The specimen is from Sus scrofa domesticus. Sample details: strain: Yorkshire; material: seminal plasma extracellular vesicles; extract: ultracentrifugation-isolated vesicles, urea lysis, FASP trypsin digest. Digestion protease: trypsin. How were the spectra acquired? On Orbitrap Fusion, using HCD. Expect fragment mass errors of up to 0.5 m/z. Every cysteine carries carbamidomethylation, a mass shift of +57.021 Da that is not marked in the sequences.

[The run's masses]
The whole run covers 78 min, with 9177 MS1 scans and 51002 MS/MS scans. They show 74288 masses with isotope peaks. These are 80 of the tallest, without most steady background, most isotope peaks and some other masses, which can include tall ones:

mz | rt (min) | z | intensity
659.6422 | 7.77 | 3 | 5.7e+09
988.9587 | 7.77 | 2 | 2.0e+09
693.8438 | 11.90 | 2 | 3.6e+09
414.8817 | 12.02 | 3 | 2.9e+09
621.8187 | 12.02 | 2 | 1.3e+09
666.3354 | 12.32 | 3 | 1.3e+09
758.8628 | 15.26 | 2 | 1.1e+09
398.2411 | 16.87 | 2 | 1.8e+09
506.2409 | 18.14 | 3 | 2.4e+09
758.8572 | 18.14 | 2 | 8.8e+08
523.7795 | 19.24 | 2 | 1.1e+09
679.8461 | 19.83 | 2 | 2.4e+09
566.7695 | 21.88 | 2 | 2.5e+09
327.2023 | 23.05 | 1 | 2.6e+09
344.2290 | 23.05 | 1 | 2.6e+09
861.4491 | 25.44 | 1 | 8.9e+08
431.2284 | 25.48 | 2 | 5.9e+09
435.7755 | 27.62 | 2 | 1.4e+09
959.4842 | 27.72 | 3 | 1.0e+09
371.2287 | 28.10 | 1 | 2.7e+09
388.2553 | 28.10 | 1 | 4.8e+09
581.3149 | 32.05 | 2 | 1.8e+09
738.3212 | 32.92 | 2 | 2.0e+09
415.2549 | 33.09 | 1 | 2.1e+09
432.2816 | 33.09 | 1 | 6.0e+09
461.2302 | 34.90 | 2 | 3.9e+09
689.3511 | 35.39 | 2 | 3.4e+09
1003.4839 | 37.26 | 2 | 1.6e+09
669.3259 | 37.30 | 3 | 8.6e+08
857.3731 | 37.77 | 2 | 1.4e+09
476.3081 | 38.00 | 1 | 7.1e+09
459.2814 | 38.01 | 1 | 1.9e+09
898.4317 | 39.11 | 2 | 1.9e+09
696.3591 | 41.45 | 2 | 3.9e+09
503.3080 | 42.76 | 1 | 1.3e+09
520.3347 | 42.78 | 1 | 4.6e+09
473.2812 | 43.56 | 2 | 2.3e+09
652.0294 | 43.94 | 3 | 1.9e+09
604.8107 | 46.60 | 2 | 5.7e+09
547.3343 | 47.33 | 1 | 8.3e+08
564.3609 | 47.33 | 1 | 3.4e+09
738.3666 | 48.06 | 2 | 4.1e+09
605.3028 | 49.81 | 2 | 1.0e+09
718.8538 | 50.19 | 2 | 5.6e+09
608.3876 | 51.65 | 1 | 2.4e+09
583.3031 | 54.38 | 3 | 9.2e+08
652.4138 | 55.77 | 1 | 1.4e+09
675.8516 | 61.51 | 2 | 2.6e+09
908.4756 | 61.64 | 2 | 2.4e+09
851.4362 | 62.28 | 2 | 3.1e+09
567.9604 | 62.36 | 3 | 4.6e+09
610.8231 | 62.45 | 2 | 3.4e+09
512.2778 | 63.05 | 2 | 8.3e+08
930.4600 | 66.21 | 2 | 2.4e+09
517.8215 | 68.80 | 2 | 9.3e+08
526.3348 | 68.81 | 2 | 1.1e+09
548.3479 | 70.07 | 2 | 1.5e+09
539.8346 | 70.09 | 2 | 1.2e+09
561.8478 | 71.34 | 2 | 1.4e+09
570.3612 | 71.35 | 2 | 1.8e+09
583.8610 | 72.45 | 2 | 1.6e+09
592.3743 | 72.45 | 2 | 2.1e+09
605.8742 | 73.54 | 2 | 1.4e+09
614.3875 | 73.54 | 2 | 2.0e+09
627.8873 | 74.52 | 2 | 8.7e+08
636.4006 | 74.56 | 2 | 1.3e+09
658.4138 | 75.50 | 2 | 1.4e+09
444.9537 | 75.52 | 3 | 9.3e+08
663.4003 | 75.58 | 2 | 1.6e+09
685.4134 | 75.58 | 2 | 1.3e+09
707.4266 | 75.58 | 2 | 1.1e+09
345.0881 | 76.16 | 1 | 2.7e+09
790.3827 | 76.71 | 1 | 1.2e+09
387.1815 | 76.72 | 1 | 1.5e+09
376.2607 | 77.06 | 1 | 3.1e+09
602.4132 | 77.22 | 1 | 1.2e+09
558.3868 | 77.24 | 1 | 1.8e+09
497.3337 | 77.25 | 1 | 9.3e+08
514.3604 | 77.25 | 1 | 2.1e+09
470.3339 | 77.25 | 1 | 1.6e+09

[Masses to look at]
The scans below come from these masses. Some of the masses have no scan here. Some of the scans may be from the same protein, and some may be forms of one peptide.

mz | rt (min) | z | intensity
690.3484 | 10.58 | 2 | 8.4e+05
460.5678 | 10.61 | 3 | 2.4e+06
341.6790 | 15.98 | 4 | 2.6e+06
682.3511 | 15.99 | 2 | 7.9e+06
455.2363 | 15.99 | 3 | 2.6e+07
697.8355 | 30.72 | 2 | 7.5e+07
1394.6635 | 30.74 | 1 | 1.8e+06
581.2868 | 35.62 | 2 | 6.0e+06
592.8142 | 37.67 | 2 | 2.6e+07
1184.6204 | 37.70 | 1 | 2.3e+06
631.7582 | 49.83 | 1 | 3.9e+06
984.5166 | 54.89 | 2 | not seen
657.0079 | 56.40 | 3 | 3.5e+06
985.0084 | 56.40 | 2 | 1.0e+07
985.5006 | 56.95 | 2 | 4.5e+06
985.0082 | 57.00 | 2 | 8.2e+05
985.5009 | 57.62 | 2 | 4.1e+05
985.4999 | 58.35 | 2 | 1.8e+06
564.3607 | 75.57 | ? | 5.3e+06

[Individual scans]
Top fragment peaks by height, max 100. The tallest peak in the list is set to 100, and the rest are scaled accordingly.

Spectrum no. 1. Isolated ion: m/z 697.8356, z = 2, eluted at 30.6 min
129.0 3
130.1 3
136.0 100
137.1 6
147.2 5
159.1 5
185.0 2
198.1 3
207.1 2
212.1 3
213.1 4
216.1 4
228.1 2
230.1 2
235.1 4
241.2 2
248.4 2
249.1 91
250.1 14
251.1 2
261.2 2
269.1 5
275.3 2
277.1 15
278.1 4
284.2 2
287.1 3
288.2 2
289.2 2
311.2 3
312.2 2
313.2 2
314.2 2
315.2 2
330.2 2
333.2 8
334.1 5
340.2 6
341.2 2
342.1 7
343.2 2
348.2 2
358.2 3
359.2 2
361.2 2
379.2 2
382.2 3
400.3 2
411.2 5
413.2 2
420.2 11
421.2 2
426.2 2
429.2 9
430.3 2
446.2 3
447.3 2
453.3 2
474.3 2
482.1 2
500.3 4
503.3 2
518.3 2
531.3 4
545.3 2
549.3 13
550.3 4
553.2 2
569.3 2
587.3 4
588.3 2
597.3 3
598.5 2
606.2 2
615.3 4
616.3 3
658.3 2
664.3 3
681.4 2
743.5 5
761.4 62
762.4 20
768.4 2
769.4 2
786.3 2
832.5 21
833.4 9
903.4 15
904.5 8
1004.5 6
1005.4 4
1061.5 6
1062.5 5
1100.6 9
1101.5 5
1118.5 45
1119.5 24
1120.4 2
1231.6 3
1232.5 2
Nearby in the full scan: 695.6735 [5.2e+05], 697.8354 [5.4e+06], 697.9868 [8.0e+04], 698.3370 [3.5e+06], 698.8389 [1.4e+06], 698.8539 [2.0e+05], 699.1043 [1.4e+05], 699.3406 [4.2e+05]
Peak identities:
m/z 129.0: y1-H2O
m/z 130.1: y1-NH3
m/z 147.2: y1
m/z 159.1: Imm-W
m/z 249.1: a2
m/z 277.1: b2
m/z 315.2: y2-H2O
m/z 333.2: y2
m/z 334.1: b3
m/z 420.2: y3
m/z 421.2: y3+i
m/z 474.3: b5-H2O
m/z 549.3: y4
m/z 550.3: y4+i
m/z 664.3: y5
m/z 761.4: y6
m/z 762.4: y6+i
m/z 832.5: y7
m/z 833.4: y7+i
m/z 903.4: y8
m/z 904.5: y8+i
m/z 1004.5: y9
m/z 1005.4: y9+i
m/z 1061.5: y10
m/z 1062.5: b11
m/z 1100.6: y11-H2O
m/z 1118.5: y11
m/z 1119.5: y11+i
m/z 1231.6: y12
m/z 1232.5: y12+i
Proposed peptide: YLGGTAAPDESWK
Confidence in the match: 99%

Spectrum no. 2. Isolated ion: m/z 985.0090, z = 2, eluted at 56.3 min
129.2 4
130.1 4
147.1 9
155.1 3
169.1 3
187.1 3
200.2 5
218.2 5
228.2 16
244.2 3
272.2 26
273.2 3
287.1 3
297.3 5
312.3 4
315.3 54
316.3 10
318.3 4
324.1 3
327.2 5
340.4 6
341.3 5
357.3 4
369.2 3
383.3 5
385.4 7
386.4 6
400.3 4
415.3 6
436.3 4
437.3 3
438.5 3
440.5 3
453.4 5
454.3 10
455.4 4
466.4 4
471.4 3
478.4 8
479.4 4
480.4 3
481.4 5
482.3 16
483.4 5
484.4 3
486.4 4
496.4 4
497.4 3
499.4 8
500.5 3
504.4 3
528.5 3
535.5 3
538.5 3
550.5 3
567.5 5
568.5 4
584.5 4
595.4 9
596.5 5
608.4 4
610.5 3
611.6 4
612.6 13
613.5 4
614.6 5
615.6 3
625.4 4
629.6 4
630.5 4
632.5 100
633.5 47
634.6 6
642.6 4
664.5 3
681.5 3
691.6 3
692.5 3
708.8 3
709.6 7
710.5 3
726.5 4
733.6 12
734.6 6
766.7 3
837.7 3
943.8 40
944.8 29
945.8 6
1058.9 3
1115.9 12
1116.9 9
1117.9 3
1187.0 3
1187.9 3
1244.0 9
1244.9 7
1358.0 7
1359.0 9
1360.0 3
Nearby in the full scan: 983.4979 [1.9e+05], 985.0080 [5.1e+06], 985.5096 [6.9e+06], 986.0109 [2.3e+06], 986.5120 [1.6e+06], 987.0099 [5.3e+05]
Peak identities:
m/z 147.1: y1
m/z 155.1: b2-H2O
m/z 244.2: a3
m/z 272.2: b3
m/z 315.3: y3
m/z 385.4: b4
m/z 471.4: a5
m/z 478.4: y4
m/z 481.4: b5-H2O
m/z 482.3: b5-NH3
m/z 483.4: b5-NH3+i
m/z 499.4: b5
m/z 500.5: b5+i
m/z 535.5: y5
m/z 584.5: a6
m/z 595.4: b6-NH3
m/z 612.6: b6
m/z 613.5: b6+i
m/z 632.5: y6
m/z 633.5: y6+i
m/z 709.6: b7-NH3
m/z 710.5: b7-NH3+i
m/z 726.5: b7
m/z 733.6: y7
m/z 734.6: y7+i
m/z 766.7: b8-NH3
m/z 837.7: b9-NH3
m/z 943.8: y9
m/z 944.8: y9+i
m/z 1115.9: y11
m/z 1116.9: y11+i
m/z 1244.0: y13
m/z 1244.9: y13+i
Proposed peptide: GN[+0.9840]VLNLNGAGDPLTPGYPAK
Confidence in the match: 95%

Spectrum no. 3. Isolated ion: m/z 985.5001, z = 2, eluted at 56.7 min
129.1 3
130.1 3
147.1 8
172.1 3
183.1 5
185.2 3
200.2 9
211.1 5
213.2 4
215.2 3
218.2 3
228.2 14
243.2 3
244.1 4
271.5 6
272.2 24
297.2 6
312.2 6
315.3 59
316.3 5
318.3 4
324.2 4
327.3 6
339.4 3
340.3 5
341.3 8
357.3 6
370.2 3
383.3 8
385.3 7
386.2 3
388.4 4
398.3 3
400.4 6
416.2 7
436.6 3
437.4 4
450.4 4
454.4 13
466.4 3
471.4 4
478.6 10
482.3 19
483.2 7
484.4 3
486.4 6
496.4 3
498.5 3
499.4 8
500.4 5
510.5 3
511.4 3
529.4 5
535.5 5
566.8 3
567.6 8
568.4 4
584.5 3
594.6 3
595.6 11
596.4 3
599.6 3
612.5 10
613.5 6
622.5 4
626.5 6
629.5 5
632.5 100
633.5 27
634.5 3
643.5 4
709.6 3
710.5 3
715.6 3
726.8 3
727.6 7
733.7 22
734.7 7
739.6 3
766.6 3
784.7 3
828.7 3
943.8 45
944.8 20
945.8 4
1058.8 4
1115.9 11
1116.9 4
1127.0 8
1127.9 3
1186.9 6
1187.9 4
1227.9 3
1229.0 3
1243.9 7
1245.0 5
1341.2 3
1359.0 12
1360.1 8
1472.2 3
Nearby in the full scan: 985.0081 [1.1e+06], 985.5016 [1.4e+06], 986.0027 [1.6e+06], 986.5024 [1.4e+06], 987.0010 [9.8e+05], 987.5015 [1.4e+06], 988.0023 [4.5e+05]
Compared with scan 2, the neutral mass is about 0.98 Da heavier. The peaks in common include scan 2's y3, y4, y5, y6, y7, y9, y11 and y13.
Peak identities:
m/z 147.1: y1
m/z 200.2: y2-H2O
m/z 218.2: y2
m/z 272.2: b3
m/z 315.3: y3
m/z 385.3: b4
m/z 471.4: a5
m/z 478.6: y4
m/z 482.3: b5-NH3
m/z 483.2: b5-NH3+i
m/z 499.4: b5
m/z 535.5: y5
m/z 584.5: a6
m/z 595.6: b6-NH3
m/z 596.4: b6-NH3+i
m/z 612.5: b6
m/z 632.5: y6
m/z 633.5: y6+i
m/z 709.6: b7-H2O
m/z 715.6: y7-H2O
m/z 727.6: b7
m/z 733.7: y7
m/z 734.7: y7+i
m/z 766.6: b8-H2O
m/z 828.7: y8-H2O
m/z 943.8: y9
m/z 944.8: y9+i
m/z 1058.8: y10
m/z 1115.9: y11
m/z 1116.9: y11+i
m/z 1186.9: y12
m/z 1187.9: y12+i
m/z 1243.9: y13
m/z 1245.0: y13+i
m/z 1359.0: y14
m/z 1360.1: y14+i
Proposed peptide: GN[+0.9840]VLNLN[+0.9840]GAGDPLTPGYPAK
Confidence in the match: 80%
Alternatives: GN[+0.9840]VLN[+0.9840]LNGAGDPLTPGYPAK 10%
The site of the modification is ambiguous.

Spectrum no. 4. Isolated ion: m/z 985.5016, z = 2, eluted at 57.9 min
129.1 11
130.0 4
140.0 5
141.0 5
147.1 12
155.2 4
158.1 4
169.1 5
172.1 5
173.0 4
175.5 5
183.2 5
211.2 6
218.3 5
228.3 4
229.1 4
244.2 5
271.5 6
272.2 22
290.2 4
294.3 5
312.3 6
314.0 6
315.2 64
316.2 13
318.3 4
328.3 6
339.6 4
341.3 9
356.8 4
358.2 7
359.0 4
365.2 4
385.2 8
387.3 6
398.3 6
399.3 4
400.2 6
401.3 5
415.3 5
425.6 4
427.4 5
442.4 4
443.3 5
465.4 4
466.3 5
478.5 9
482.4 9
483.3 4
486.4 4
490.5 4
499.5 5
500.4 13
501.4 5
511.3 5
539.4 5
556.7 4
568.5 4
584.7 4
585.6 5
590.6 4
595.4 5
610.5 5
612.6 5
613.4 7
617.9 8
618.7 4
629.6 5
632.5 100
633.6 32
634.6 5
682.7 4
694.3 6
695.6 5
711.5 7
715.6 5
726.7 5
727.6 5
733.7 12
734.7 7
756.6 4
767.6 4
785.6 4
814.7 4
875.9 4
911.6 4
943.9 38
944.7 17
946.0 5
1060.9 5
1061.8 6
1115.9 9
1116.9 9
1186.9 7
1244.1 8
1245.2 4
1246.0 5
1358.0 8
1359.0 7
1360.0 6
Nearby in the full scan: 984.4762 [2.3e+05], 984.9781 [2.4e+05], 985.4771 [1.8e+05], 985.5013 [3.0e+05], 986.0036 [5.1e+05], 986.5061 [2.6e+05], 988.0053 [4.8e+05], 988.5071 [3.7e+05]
Compared with scan 2, this peptide measures about 0.99 Da heavier. Shared peaks include that scan's y1, y3, y4, y6, y7, y9, y11 and y13.
Peak identities:
m/z 129.1: y1-H2O
m/z 147.1: y1
m/z 155.2: b2-H2O
m/z 218.3: y2
m/z 272.2: b3
m/z 315.2: y3
m/z 478.5: y4
m/z 482.4: b5-H2O
m/z 500.4: b5
m/z 501.4: b5+i
m/z 585.6: a6
m/z 613.4: b6
m/z 632.5: y6
m/z 633.6: y6+i
m/z 715.6: y7-H2O
m/z 727.6: b7
m/z 733.7: y7
m/z 734.7: y7+i
m/z 756.6: a8
m/z 767.6: b8-NH3
m/z 943.9: y9
m/z 944.7: y9+i
m/z 1115.9: y11
m/z 1186.9: y12
m/z 1244.1: y13
m/z 1245.2: y13+i
m/z 1358.0: y14
m/z 1359.0: y14+i
Proposed peptide: GN[+0.9840]VLN[+0.9840]LNGAGDPLTPGYPAK
Confidence in the match: 80%
Alternatives: GN[+0.9840]VLNLN[+0.9840]GAGDPLTPGYPAK 15%
The site of the modification is ambiguous.

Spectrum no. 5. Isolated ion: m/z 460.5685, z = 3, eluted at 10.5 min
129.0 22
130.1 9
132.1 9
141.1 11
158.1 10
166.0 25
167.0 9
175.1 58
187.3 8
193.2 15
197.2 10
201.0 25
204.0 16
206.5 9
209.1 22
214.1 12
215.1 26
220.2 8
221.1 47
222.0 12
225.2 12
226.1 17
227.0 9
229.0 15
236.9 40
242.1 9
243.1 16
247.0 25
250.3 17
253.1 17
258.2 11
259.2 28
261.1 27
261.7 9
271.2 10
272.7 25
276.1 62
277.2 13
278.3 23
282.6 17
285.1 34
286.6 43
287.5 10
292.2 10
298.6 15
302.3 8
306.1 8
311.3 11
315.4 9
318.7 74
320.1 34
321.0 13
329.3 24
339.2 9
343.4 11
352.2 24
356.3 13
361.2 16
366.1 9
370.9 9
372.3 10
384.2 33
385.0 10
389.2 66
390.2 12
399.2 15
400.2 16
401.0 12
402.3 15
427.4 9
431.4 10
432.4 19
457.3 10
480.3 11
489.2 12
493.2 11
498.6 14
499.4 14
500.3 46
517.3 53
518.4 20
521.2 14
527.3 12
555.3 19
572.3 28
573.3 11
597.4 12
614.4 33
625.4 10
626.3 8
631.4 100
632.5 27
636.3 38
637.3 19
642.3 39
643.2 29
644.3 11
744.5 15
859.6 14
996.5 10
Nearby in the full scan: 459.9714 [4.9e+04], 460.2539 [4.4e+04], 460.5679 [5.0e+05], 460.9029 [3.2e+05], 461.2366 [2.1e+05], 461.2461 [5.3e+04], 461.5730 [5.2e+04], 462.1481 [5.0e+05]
Peak identities:
m/z 158.1: y1-NH3
m/z 175.1: y1
m/z 259.2: y2-NH3 or y4(2+)
m/z 276.1: y2
m/z 285.1: b2
m/z 318.7: b5(2+)
m/z 384.2: b3
m/z 385.0: b3+i
m/z 389.2: y3
m/z 390.2: y3+i
m/z 432.4: b7(2+)
m/z 500.3: y4-NH3
m/z 517.3: y4
m/z 518.4: y4+i
m/z 521.2: b4
m/z 631.4: y5
m/z 632.5: y5+i
m/z 636.3: b5
m/z 637.3: b5+i
m/z 744.5: y6
m/z 859.6: y7
m/z 996.5: y8
Proposed peptide: M[+15.9949]HVHN[+0.9840]INQITR
Confidence in the match: 99%

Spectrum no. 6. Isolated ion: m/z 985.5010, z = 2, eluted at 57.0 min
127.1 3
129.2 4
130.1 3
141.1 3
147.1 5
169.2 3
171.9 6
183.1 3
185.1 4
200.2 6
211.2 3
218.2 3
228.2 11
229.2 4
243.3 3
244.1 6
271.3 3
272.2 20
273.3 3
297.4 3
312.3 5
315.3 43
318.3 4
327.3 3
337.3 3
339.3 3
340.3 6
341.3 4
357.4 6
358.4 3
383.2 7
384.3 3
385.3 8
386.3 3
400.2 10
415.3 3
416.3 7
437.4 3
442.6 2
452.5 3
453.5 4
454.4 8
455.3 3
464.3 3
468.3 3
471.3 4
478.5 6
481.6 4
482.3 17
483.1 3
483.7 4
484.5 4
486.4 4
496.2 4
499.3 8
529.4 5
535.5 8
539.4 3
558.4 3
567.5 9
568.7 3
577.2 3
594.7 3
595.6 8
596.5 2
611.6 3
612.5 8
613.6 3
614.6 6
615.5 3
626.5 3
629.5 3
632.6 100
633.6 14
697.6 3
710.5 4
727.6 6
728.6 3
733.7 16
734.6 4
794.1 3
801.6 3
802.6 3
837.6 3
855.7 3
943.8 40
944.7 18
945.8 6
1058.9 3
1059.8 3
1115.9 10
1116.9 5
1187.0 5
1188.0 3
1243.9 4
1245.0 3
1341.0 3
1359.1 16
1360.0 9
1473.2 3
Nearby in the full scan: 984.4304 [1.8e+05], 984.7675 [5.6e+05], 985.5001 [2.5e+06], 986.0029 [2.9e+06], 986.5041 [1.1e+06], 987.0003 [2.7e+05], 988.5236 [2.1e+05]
Relative to scan 2, this peptide measures about 0.98 Da heavier. Recurring here: scan 2's y3, y4, y5, y6, y7, y9, y11 and y13.
Peak identities:
m/z 272.2: b3
m/z 297.4: y3-H2O
m/z 315.3: y3
m/z 357.4: a4
m/z 385.3: b4
m/z 386.3: b4+i
m/z 478.5: y4
m/z 482.3: b5-NH3
m/z 499.3: b5
m/z 535.5: y5
m/z 595.6: b6-NH3
m/z 596.5: b6-NH3+i
m/z 612.5: b6
m/z 613.6: b6+i
m/z 632.6: y6
m/z 633.6: y6+i
m/z 710.5: b7-NH3
m/z 727.6: b7
m/z 728.6: b7+i
m/z 733.7: y7
m/z 734.6: y7+i
m/z 837.6: b9-H2O
m/z 855.7: b9
m/z 943.8: y9
m/z 944.7: y9+i
m/z 1058.9: y10
m/z 1115.9: y11
m/z 1116.9: y11+i
m/z 1243.9: y13
m/z 1245.0: y13+i
m/z 1359.1: y14
m/z 1360.0: y14+i
Proposed peptide: GN[+0.9840]VLNLN[+0.9840]GAGDPLTPGYPAK
Confidence in the match: 65%
Alternatives: GNVLN[+0.9840]LN[+0.9840]GAGDPLTPGYPAK 25%
The site of the modification is ambiguous.

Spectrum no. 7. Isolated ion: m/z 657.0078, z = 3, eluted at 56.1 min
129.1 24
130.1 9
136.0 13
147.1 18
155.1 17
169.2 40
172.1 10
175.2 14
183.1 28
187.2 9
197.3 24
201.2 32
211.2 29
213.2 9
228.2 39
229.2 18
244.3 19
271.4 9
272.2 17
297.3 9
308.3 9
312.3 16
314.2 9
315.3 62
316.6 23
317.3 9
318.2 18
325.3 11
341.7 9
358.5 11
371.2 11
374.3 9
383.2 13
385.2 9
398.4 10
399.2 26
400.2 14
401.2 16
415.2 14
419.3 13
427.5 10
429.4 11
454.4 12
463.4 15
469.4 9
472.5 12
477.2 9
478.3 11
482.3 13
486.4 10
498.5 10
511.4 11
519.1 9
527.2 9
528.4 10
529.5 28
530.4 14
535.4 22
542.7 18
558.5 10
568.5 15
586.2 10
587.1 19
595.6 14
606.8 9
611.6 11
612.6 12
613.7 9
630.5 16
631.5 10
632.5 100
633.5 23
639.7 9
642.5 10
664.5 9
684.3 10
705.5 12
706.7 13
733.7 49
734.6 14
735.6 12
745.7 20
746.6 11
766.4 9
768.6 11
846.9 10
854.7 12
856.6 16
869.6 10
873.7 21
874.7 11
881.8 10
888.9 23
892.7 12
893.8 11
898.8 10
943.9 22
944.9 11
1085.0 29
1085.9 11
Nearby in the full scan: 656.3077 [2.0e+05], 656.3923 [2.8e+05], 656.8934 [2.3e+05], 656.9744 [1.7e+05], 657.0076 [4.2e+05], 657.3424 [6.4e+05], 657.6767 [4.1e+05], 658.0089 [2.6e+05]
Same neutral mass as scan 2, in a different charge state and at about the same time. A modification may sit on another residue here, which would move the fragments between the two sites. The peaks in common include that scan's y1, y3, y4, y5, y6 and y7.
Peak identities:
m/z 147.1: y1
m/z 172.1: b2
m/z 201.2: y2-NH3
m/z 271.4: b3
m/z 315.3: y3
m/z 478.3: y4
m/z 498.5: b5
m/z 535.4: y5
m/z 558.5: y11(2+)
m/z 611.6: b6
m/z 632.5: y6
m/z 633.5: y6+i
m/z 733.7: y7
m/z 734.6: y7+i
Proposed peptide: GNVLNLN[+0.9840]GAGDPLTPGYPAK
Confidence in the match: 65%
Alternatives: GNVLN[+0.9840]LNGAGDPLTPGYPAK 10%; GN[+0.9840]VLNLNGAGDPLTPGYPAK 10%

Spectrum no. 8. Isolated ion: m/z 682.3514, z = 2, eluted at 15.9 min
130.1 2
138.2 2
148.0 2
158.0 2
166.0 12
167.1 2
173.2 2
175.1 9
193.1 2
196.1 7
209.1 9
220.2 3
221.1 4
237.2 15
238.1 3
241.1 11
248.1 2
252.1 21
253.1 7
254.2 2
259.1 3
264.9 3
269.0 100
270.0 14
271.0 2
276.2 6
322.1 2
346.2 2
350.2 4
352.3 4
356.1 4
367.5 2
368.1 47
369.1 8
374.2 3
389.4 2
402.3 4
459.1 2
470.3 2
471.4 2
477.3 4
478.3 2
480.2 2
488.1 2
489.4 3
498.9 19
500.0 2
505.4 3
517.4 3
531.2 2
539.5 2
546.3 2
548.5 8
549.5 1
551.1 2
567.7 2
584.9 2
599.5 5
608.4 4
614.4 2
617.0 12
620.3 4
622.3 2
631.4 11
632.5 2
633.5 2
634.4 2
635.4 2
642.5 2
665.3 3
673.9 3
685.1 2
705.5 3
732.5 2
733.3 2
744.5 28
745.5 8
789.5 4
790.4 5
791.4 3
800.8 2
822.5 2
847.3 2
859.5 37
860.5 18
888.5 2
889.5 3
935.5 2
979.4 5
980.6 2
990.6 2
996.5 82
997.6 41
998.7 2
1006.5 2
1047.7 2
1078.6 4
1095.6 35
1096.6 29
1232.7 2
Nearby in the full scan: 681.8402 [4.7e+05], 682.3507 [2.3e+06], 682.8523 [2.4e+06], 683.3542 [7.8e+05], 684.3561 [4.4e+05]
Relative to scan 5, this peptide measures about 16.00 Da lighter. Recurring here: that scan's y1, y2, y3, y4, y5, y6, y7 and y8. Shifted by that mass: scan 5's b2 to 269.0, b3 to 368.1, b4 to 505.4, b5 to 620.3.
Peak identities:
m/z 175.1: y1
m/z 241.1: a2
m/z 252.1: b2-NH3
m/z 269.0: b2
m/z 276.2: y2
m/z 350.2: b3-H2O
m/z 368.1: b3
m/z 369.1: b3+i
m/z 389.4: y3
m/z 477.3: a4
m/z 498.9: y8(2+)
m/z 505.4: b4
m/z 517.4: y4
m/z 617.0: y10(2+)
m/z 620.3: b5
m/z 631.4: y5
m/z 632.5: y5+i
m/z 733.3: b6
m/z 744.5: y6
m/z 745.5: y6+i
m/z 859.5: y7
m/z 860.5: y7+i
m/z 979.4: y8-NH3
m/z 980.6: y8-NH3+i
m/z 996.5: y8
m/z 997.6: y8+i
m/z 1078.6: y9-NH3
m/z 1095.6: y9
m/z 1096.6: y9+i
Proposed peptide: MHVHN[+0.9840]INQITR
Confidence in the match: 99%

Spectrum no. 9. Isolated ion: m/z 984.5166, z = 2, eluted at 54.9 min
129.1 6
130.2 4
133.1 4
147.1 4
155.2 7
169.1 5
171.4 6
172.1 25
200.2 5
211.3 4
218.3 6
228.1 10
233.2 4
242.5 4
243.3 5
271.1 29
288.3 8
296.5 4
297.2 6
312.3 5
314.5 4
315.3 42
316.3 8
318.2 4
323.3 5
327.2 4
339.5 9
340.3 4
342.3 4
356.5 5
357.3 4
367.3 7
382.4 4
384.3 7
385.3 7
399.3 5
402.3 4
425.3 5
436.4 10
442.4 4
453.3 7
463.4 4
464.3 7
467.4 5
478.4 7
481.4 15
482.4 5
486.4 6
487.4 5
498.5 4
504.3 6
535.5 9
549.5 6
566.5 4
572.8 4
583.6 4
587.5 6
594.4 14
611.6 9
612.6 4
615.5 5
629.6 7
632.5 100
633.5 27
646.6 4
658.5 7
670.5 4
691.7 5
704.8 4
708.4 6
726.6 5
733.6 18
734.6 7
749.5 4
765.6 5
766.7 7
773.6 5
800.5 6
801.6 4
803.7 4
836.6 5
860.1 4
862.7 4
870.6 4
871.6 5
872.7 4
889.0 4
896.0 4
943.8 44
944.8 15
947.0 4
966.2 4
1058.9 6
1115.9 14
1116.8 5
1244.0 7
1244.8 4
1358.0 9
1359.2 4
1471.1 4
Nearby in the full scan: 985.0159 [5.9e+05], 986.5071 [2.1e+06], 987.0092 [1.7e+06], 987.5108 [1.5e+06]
Against scan 2, this peptide measures about 0.98 Da lighter. The peaks in common include scan 2's y3, y4, y5, y6, y7, y9, y11 and y13.
Peak identities:
m/z 155.2: b2-NH3
m/z 172.1: b2
m/z 218.3: y2
m/z 243.3: a3
m/z 271.1: b3
m/z 315.3: y3
m/z 356.5: a4
m/z 367.3: b4-NH3
m/z 384.3: b4
m/z 478.4: y4
m/z 481.4: b5-NH3
m/z 482.4: b5-NH3+i
m/z 498.5: b5
m/z 535.5: y5
m/z 583.6: a6
m/z 594.4: b6-NH3
m/z 611.6: b6
m/z 612.6: b6+i
m/z 632.5: y6
m/z 633.5: y6+i
m/z 733.6: y7
m/z 734.6: y7+i
m/z 765.6: b8-NH3
m/z 836.6: b9-NH3
m/z 943.8: y9
m/z 944.8: y9+i
m/z 1058.9: y10
m/z 1115.9: y11
m/z 1116.8: y11+i
m/z 1244.0: y13
m/z 1244.8: y13+i
m/z 1358.0: y14
m/z 1359.2: y14+i
Proposed peptide: GNVLNLNGAGDPLTPGYPAK
Confidence in the match: 99%

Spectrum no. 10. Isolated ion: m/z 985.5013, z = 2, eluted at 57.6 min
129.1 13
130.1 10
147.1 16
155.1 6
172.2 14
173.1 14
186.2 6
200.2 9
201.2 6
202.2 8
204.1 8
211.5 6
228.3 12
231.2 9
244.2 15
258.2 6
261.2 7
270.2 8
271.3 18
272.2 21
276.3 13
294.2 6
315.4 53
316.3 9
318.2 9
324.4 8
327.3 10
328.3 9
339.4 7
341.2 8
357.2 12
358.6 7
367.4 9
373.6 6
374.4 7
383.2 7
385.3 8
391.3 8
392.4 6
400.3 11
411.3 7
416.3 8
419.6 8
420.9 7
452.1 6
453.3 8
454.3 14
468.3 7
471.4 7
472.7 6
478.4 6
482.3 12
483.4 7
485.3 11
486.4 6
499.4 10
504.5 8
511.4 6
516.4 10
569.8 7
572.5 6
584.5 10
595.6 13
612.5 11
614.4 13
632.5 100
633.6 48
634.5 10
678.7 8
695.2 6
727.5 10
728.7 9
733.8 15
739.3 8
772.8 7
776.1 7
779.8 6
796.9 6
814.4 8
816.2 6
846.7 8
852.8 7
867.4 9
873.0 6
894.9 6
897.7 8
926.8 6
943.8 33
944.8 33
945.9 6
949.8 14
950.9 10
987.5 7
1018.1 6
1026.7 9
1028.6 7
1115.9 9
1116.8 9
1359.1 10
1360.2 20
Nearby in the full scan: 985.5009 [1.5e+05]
Relative to scan 2, the neutral mass is about 0.98 Da heavier. Shared peaks include scan 2's b6, y1, y3, y4, y6, y7, y9 and y11.
Peak identities:
m/z 129.1: y1-H2O
m/z 147.1: y1
m/z 155.1: b2-H2O
m/z 200.2: y2-H2O
m/z 244.2: a3
m/z 272.2: b3
m/z 315.4: y3
m/z 357.2: a4
m/z 367.4: b4-H2O
m/z 385.3: b4
m/z 471.4: a5
m/z 478.4: y4
m/z 482.3: b5-NH3
m/z 499.4: b5
m/z 584.5: a6
m/z 595.6: b6-NH3
m/z 612.5: b6
m/z 614.4: y6-H2O
m/z 632.5: y6
m/z 633.6: y6+i
m/z 727.5: b7
m/z 733.8: y7
m/z 846.7: y8
m/z 943.8: y9
m/z 1115.9: y11
Proposed peptide: GN[+0.9840]VLNLN[+0.9840]GAGDPLTPGYPAK
Confidence in the match: 90%
Alternatives: GNVLN[+0.9840]LN[+0.9840]GAGDPLTPGYPAK 5%
The site of the modification is ambiguous.

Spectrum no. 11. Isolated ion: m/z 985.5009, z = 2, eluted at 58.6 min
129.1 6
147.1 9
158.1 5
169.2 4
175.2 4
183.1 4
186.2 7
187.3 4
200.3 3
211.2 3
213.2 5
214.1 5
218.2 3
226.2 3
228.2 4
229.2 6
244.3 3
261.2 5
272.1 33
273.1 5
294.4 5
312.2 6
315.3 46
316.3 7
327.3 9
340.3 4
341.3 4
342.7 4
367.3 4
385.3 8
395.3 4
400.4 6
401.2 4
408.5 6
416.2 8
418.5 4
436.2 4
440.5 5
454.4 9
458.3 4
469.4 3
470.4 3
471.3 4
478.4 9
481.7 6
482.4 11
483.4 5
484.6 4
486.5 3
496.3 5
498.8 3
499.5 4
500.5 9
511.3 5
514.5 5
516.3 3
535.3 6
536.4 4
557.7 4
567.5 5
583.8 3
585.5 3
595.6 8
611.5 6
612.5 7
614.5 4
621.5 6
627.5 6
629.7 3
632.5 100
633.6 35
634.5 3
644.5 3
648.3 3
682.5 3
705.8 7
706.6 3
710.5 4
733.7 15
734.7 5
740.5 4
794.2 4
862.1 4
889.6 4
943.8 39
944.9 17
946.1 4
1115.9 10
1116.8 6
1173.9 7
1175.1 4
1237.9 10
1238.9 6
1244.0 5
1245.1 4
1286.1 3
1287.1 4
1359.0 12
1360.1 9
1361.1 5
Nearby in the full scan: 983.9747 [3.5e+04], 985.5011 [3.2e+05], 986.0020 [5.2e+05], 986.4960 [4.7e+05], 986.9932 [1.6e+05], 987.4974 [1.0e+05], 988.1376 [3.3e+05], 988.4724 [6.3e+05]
Same precursor as scan 10. The peaks in common include that scan's b6, y1, y3, y4, y6, y7, y9 and y11.
Peak identities:
m/z 147.1: y1
m/z 200.3: y2-H2O
m/z 218.2: y2
m/z 244.3: a3
m/z 272.1: b3
m/z 315.3: y3
m/z 367.3: b4-H2O
m/z 385.3: b4
m/z 478.4: y4
m/z 482.4: b5-NH3
m/z 499.5: b5
m/z 535.3: y5
m/z 595.6: b6-NH3
m/z 612.5: b6
m/z 614.5: y6-H2O
m/z 632.5: y6
m/z 633.6: y6+i
m/z 710.5: b7-NH3
m/z 733.7: y7
m/z 734.7: y7+i
m/z 943.8: y9
m/z 944.9: y9+i
m/z 1115.9: y11
m/z 1116.8: y11+i
m/z 1237.9: b13
m/z 1238.9: b13+i
m/z 1359.0: y14
m/z 1360.1: y14+i
Proposed peptide: GN[+0.9840]VLNLN[+0.9840]GAGDPLTPGYPAK
Confidence in the match: 95%

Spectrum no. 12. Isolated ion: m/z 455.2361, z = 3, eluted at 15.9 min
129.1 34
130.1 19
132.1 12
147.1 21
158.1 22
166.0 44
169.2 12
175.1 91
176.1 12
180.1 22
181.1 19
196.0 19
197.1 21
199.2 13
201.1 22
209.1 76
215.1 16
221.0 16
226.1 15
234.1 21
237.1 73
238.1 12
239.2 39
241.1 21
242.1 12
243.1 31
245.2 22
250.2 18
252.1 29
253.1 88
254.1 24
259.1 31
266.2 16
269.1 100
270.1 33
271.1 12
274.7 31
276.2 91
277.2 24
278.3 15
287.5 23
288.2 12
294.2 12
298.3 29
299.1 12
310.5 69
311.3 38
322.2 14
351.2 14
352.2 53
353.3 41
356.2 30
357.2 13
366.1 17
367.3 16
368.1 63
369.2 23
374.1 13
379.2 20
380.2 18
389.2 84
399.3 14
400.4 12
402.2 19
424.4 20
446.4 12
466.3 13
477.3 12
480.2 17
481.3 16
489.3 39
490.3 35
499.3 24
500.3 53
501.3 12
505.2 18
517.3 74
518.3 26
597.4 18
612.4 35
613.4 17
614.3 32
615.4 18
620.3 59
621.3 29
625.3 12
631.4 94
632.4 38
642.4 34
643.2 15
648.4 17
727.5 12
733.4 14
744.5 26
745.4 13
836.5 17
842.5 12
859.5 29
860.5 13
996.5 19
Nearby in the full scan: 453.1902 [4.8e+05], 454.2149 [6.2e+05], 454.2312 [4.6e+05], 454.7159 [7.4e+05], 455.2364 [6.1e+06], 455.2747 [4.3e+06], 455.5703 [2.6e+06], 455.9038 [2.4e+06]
Same neutral mass as scan 8, at another charge and at about the same time. Shared peaks include that scan's y1, y2, y3, y4, y5, y6, y7 and y8.
Peak identities:
m/z 158.1: y1-NH3
m/z 175.1: y1
m/z 241.1: a2
m/z 253.1: b4(2+)
m/z 269.1: b2
m/z 276.2: y2
m/z 310.5: b5(2+)
m/z 368.1: b3
m/z 369.2: b3+i
m/z 389.2: y3
m/z 424.4: b7(2+)
m/z 477.3: a4
m/z 505.2: b4
m/z 517.3: y4
m/z 518.3: y4+i
m/z 620.3: b5
m/z 621.3: b5+i
m/z 631.4: y5
m/z 632.4: y5+i
m/z 733.4: b6
m/z 744.5: y6
m/z 745.4: y6+i
m/z 859.5: y7
m/z 860.5: y7+i
m/z 996.5: y8
Proposed peptide: MHVHN[+0.9840]INQITR
Confidence in the match: 98%

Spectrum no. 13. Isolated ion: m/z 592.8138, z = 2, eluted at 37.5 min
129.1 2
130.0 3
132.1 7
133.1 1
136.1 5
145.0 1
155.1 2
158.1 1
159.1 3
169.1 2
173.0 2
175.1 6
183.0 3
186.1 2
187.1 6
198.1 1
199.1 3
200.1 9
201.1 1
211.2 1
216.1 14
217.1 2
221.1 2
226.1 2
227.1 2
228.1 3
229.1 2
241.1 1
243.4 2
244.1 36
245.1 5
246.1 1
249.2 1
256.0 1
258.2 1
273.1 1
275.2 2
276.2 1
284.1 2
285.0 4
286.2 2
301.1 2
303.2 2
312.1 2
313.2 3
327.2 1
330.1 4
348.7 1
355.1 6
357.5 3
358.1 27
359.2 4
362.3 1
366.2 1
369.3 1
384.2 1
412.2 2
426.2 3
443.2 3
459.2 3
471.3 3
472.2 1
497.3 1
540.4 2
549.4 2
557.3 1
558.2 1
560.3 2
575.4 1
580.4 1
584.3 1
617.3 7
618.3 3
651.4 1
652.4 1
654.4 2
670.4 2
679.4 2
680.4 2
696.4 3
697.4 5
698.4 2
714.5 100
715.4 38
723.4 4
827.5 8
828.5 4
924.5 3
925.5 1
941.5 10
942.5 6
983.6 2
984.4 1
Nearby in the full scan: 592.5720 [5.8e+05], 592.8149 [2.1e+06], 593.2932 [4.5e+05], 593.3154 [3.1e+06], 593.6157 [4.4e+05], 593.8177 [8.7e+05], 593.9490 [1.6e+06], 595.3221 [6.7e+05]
Peak identities:
m/z 159.1: Imm-W
m/z 175.1: y1
m/z 216.1: a2
m/z 244.1: b2
m/z 303.2: y2
m/z 330.1: a3
m/z 358.1: b3
m/z 359.2: b3+i
m/z 443.2: a4
m/z 459.2: y4
m/z 471.3: b4
m/z 560.3: y5
m/z 617.3: y6
m/z 618.3: y6+i
m/z 696.4: y7-H2O
m/z 697.4: y7-NH3
m/z 698.4: y7-NH3+i
m/z 714.5: y7
m/z 715.4: y7+i
m/z 827.5: y8
m/z 828.5: y8+i
m/z 924.5: y9-NH3
m/z 925.5: y9-NH3+i
m/z 941.5: y9
m/z 942.5: y9+i
Proposed peptide: GWNLPGTGVQR
Confidence in the match: 99%

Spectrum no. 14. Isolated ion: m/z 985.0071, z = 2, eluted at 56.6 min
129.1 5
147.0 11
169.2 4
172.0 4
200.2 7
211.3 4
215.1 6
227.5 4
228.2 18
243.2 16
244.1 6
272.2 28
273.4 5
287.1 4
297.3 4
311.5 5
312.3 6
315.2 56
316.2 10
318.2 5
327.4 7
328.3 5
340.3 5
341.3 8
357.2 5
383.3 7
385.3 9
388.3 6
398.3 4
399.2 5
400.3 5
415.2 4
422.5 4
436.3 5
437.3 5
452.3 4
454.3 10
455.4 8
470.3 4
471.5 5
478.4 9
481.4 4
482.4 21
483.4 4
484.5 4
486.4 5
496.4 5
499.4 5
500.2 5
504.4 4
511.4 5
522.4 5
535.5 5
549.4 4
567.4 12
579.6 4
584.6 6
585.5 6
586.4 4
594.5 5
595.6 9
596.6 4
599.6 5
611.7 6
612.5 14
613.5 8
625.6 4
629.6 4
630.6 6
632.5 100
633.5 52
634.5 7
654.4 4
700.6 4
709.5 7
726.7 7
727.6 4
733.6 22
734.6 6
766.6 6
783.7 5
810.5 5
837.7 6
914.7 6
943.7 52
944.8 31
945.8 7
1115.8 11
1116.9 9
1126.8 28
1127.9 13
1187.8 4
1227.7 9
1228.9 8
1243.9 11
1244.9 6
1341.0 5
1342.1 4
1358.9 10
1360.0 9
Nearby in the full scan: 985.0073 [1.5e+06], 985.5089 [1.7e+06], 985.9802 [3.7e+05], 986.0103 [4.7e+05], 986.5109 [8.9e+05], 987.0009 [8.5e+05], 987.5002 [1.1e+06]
The same precursor as scan 2 and at about the same time. The peaks in common include scan 2's y3, y4, y5, y6, y7, y9, y11 and y13.
Peak identities:
m/z 147.0: y1
m/z 272.2: b3
m/z 297.3: y3-H2O
m/z 315.2: y3
m/z 385.3: b4
m/z 471.5: a5
m/z 478.4: y4
m/z 481.4: b5-H2O
m/z 482.4: b5-NH3
m/z 483.4: b5-NH3+i
m/z 499.4: b5
m/z 535.5: y5
m/z 584.6: a6
m/z 594.5: b6-H2O
m/z 595.6: b6-NH3
m/z 596.6: b6-NH3+i
m/z 612.5: b6
m/z 632.5: y6
m/z 633.5: y6+i
m/z 709.5: b7-NH3
m/z 726.7: b7
m/z 727.6: b7+i
m/z 733.6: y7
m/z 734.6: y7+i
m/z 766.6: b8-NH3
m/z 783.7: b8
m/z 943.7: y9
m/z 944.8: y9+i
m/z 1115.8: y11
m/z 1116.9: y11+i
m/z 1243.9: y13
m/z 1244.9: y13+i
Proposed peptide: GN[+0.9840]VLNLNGAGDPLTPGYPAK
Confidence in the match: 90%

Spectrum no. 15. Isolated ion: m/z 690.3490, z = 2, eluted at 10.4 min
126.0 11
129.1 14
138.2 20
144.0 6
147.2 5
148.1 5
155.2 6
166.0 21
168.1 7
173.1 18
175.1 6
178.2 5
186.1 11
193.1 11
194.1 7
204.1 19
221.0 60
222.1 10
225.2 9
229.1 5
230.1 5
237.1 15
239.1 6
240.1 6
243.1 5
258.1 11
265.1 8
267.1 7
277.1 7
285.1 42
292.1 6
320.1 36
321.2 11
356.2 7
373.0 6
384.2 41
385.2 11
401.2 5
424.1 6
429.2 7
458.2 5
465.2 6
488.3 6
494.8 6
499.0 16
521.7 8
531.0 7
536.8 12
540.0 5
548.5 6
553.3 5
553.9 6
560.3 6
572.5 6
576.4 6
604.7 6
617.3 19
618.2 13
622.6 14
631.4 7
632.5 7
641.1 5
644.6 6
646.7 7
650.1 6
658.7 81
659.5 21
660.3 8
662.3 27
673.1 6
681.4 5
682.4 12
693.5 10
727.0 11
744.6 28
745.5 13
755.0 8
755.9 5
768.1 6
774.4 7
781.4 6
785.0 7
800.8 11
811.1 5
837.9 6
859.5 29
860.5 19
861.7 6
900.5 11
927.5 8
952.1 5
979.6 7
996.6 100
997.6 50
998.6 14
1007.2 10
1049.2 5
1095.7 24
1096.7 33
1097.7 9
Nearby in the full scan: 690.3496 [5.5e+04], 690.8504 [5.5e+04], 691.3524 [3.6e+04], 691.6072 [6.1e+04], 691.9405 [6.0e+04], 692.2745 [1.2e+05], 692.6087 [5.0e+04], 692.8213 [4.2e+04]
Same neutral mass as scan 5, in a different charge state and at about the same time. Recurring here: scan 5's b2, b3, y1, y5, y6, y7 and y8.
Peak identities:
m/z 175.1: y1
m/z 258.1: y2-H2O
m/z 267.1: b2-H2O
m/z 285.1: b2
m/z 356.2: a3
m/z 384.2: b3
m/z 385.2: b3+i
m/z 499.0: y8(2+)
m/z 617.3: y10(2+)
m/z 631.4: y5
m/z 744.6: y6
m/z 745.5: y6+i
m/z 859.5: y7
m/z 860.5: y7+i
m/z 996.6: y8
m/z 997.6: y8+i
m/z 1095.7: y9
Proposed peptide: M[+15.9949]HVHN[+0.9840]INQITR
Confidence in the match: 65%
Alternatives: M[+15.9949]HVHNIN[+0.9840]QITR 20%; M[+15.9949]HVHNINQ[+0.9840]ITR 10%
The site of the modification is ambiguous.

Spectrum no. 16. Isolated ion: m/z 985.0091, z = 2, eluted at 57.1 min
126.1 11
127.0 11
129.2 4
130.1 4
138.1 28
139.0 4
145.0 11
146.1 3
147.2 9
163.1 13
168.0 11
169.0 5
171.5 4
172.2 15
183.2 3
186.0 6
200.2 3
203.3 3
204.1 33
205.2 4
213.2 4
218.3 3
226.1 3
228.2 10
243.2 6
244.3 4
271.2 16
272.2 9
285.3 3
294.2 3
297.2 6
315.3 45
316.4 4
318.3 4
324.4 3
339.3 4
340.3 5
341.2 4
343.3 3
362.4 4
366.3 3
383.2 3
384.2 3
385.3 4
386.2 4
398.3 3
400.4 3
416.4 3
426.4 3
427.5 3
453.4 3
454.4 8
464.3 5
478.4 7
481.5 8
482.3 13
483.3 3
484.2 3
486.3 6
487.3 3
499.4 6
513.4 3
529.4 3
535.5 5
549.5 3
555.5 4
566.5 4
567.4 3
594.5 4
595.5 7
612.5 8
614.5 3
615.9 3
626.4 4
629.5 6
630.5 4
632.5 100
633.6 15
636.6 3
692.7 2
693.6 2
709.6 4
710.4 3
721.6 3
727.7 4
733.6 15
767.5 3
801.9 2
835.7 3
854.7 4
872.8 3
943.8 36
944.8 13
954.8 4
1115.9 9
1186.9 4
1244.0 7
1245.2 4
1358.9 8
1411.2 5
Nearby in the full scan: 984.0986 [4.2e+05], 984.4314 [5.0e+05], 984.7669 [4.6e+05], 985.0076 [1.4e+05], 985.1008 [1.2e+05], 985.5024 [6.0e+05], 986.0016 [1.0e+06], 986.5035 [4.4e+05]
The same precursor as scan 2. A modification may sit on another residue here, which would move the fragments between the two sites. Recurring here: scan 2's y1, y3, y4, y5, y6, y7, y9 and y11.
Peak identities:
m/z 129.2: y1-H2O
m/z 147.2: y1
m/z 172.2: b2
m/z 218.3: y2
m/z 243.2: a3
m/z 271.2: b3
m/z 315.3: y3
m/z 366.3: b4-H2O
m/z 478.4: y4
m/z 481.5: b5-H2O
m/z 482.3: b5-NH3
m/z 483.3: b5-NH3+i
m/z 499.4: b5
m/z 535.5: y5
m/z 594.5: b6-H2O
m/z 595.5: b6-NH3
m/z 612.5: b6
m/z 614.5: y6-H2O
m/z 632.5: y6
m/z 633.6: y6+i
m/z 709.6: b7-NH3
m/z 733.6: y7
m/z 854.7: b9
m/z 943.8: y9
m/z 944.8: y9+i
m/z 1115.9: y11
m/z 1186.9: y12
Proposed peptide: GNVLN[+0.9840]LNGAGDPLTPGYPAK
Confidence in the match: 95%

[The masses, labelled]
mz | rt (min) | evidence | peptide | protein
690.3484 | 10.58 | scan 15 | M[+15.9949]HVHN[+0.9840]INQITR (site uncertain) | NAALAD2
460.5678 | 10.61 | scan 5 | M[+15.9949]HVHN[+0.9840]INQITR | NAALAD2
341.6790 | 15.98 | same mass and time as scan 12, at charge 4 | MHVHN[+0.9840]INQITR | NAALAD2
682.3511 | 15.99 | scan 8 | MHVHN[+0.9840]INQITR | NAALAD2
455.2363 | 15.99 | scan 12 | MHVHN[+0.9840]INQITR | NAALAD2
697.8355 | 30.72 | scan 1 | YLGGTAAPDESWK | NAALAD2
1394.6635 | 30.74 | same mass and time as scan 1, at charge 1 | YLGGTAAPDESWK | NAALAD2
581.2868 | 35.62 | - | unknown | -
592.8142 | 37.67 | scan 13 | GWNLPGTGVQR | NAALAD2
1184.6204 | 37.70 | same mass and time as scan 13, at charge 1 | GWNLPGTGVQR | NAALAD2
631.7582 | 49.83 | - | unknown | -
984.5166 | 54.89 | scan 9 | GNVLNLNGAGDPLTPGYPAK | NAALAD2
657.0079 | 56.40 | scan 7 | GNVLNLN[+0.9840]GAGDPLTPGYPAK (uncertain) | NAALAD2
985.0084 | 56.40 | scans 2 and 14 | GN[+0.9840]VLNLNGAGDPLTPGYPAK | NAALAD2
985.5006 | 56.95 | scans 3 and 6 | GN[+0.9840]VLNLN[+0.9840]GAGDPLTPGYPAK (site uncertain) | NAALAD2
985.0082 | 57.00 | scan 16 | GNVLN[+0.9840]LNGAGDPLTPGYPAK | NAALAD2
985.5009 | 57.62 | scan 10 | GN[+0.9840]VLNLN[+0.9840]GAGDPLTPGYPAK (site uncertain) | NAALAD2
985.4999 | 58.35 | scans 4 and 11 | GN[+0.9840]VLNLN[+0.9840]GAGDPLTPGYPAK | NAALAD2
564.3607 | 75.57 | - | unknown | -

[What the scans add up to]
- Scans 1, 2, 3, 4, 5, 6, 7, 8, 9, 10, 11, 12, 13, 14, 15 and 16: 4 peptides of N-acetylated-alpha-linked acidic dipeptidase 2 (NAALAD2, A0A8D1G8N6). These scans cover residues 235-265, 298-310 and 334-344 of its 741 residues.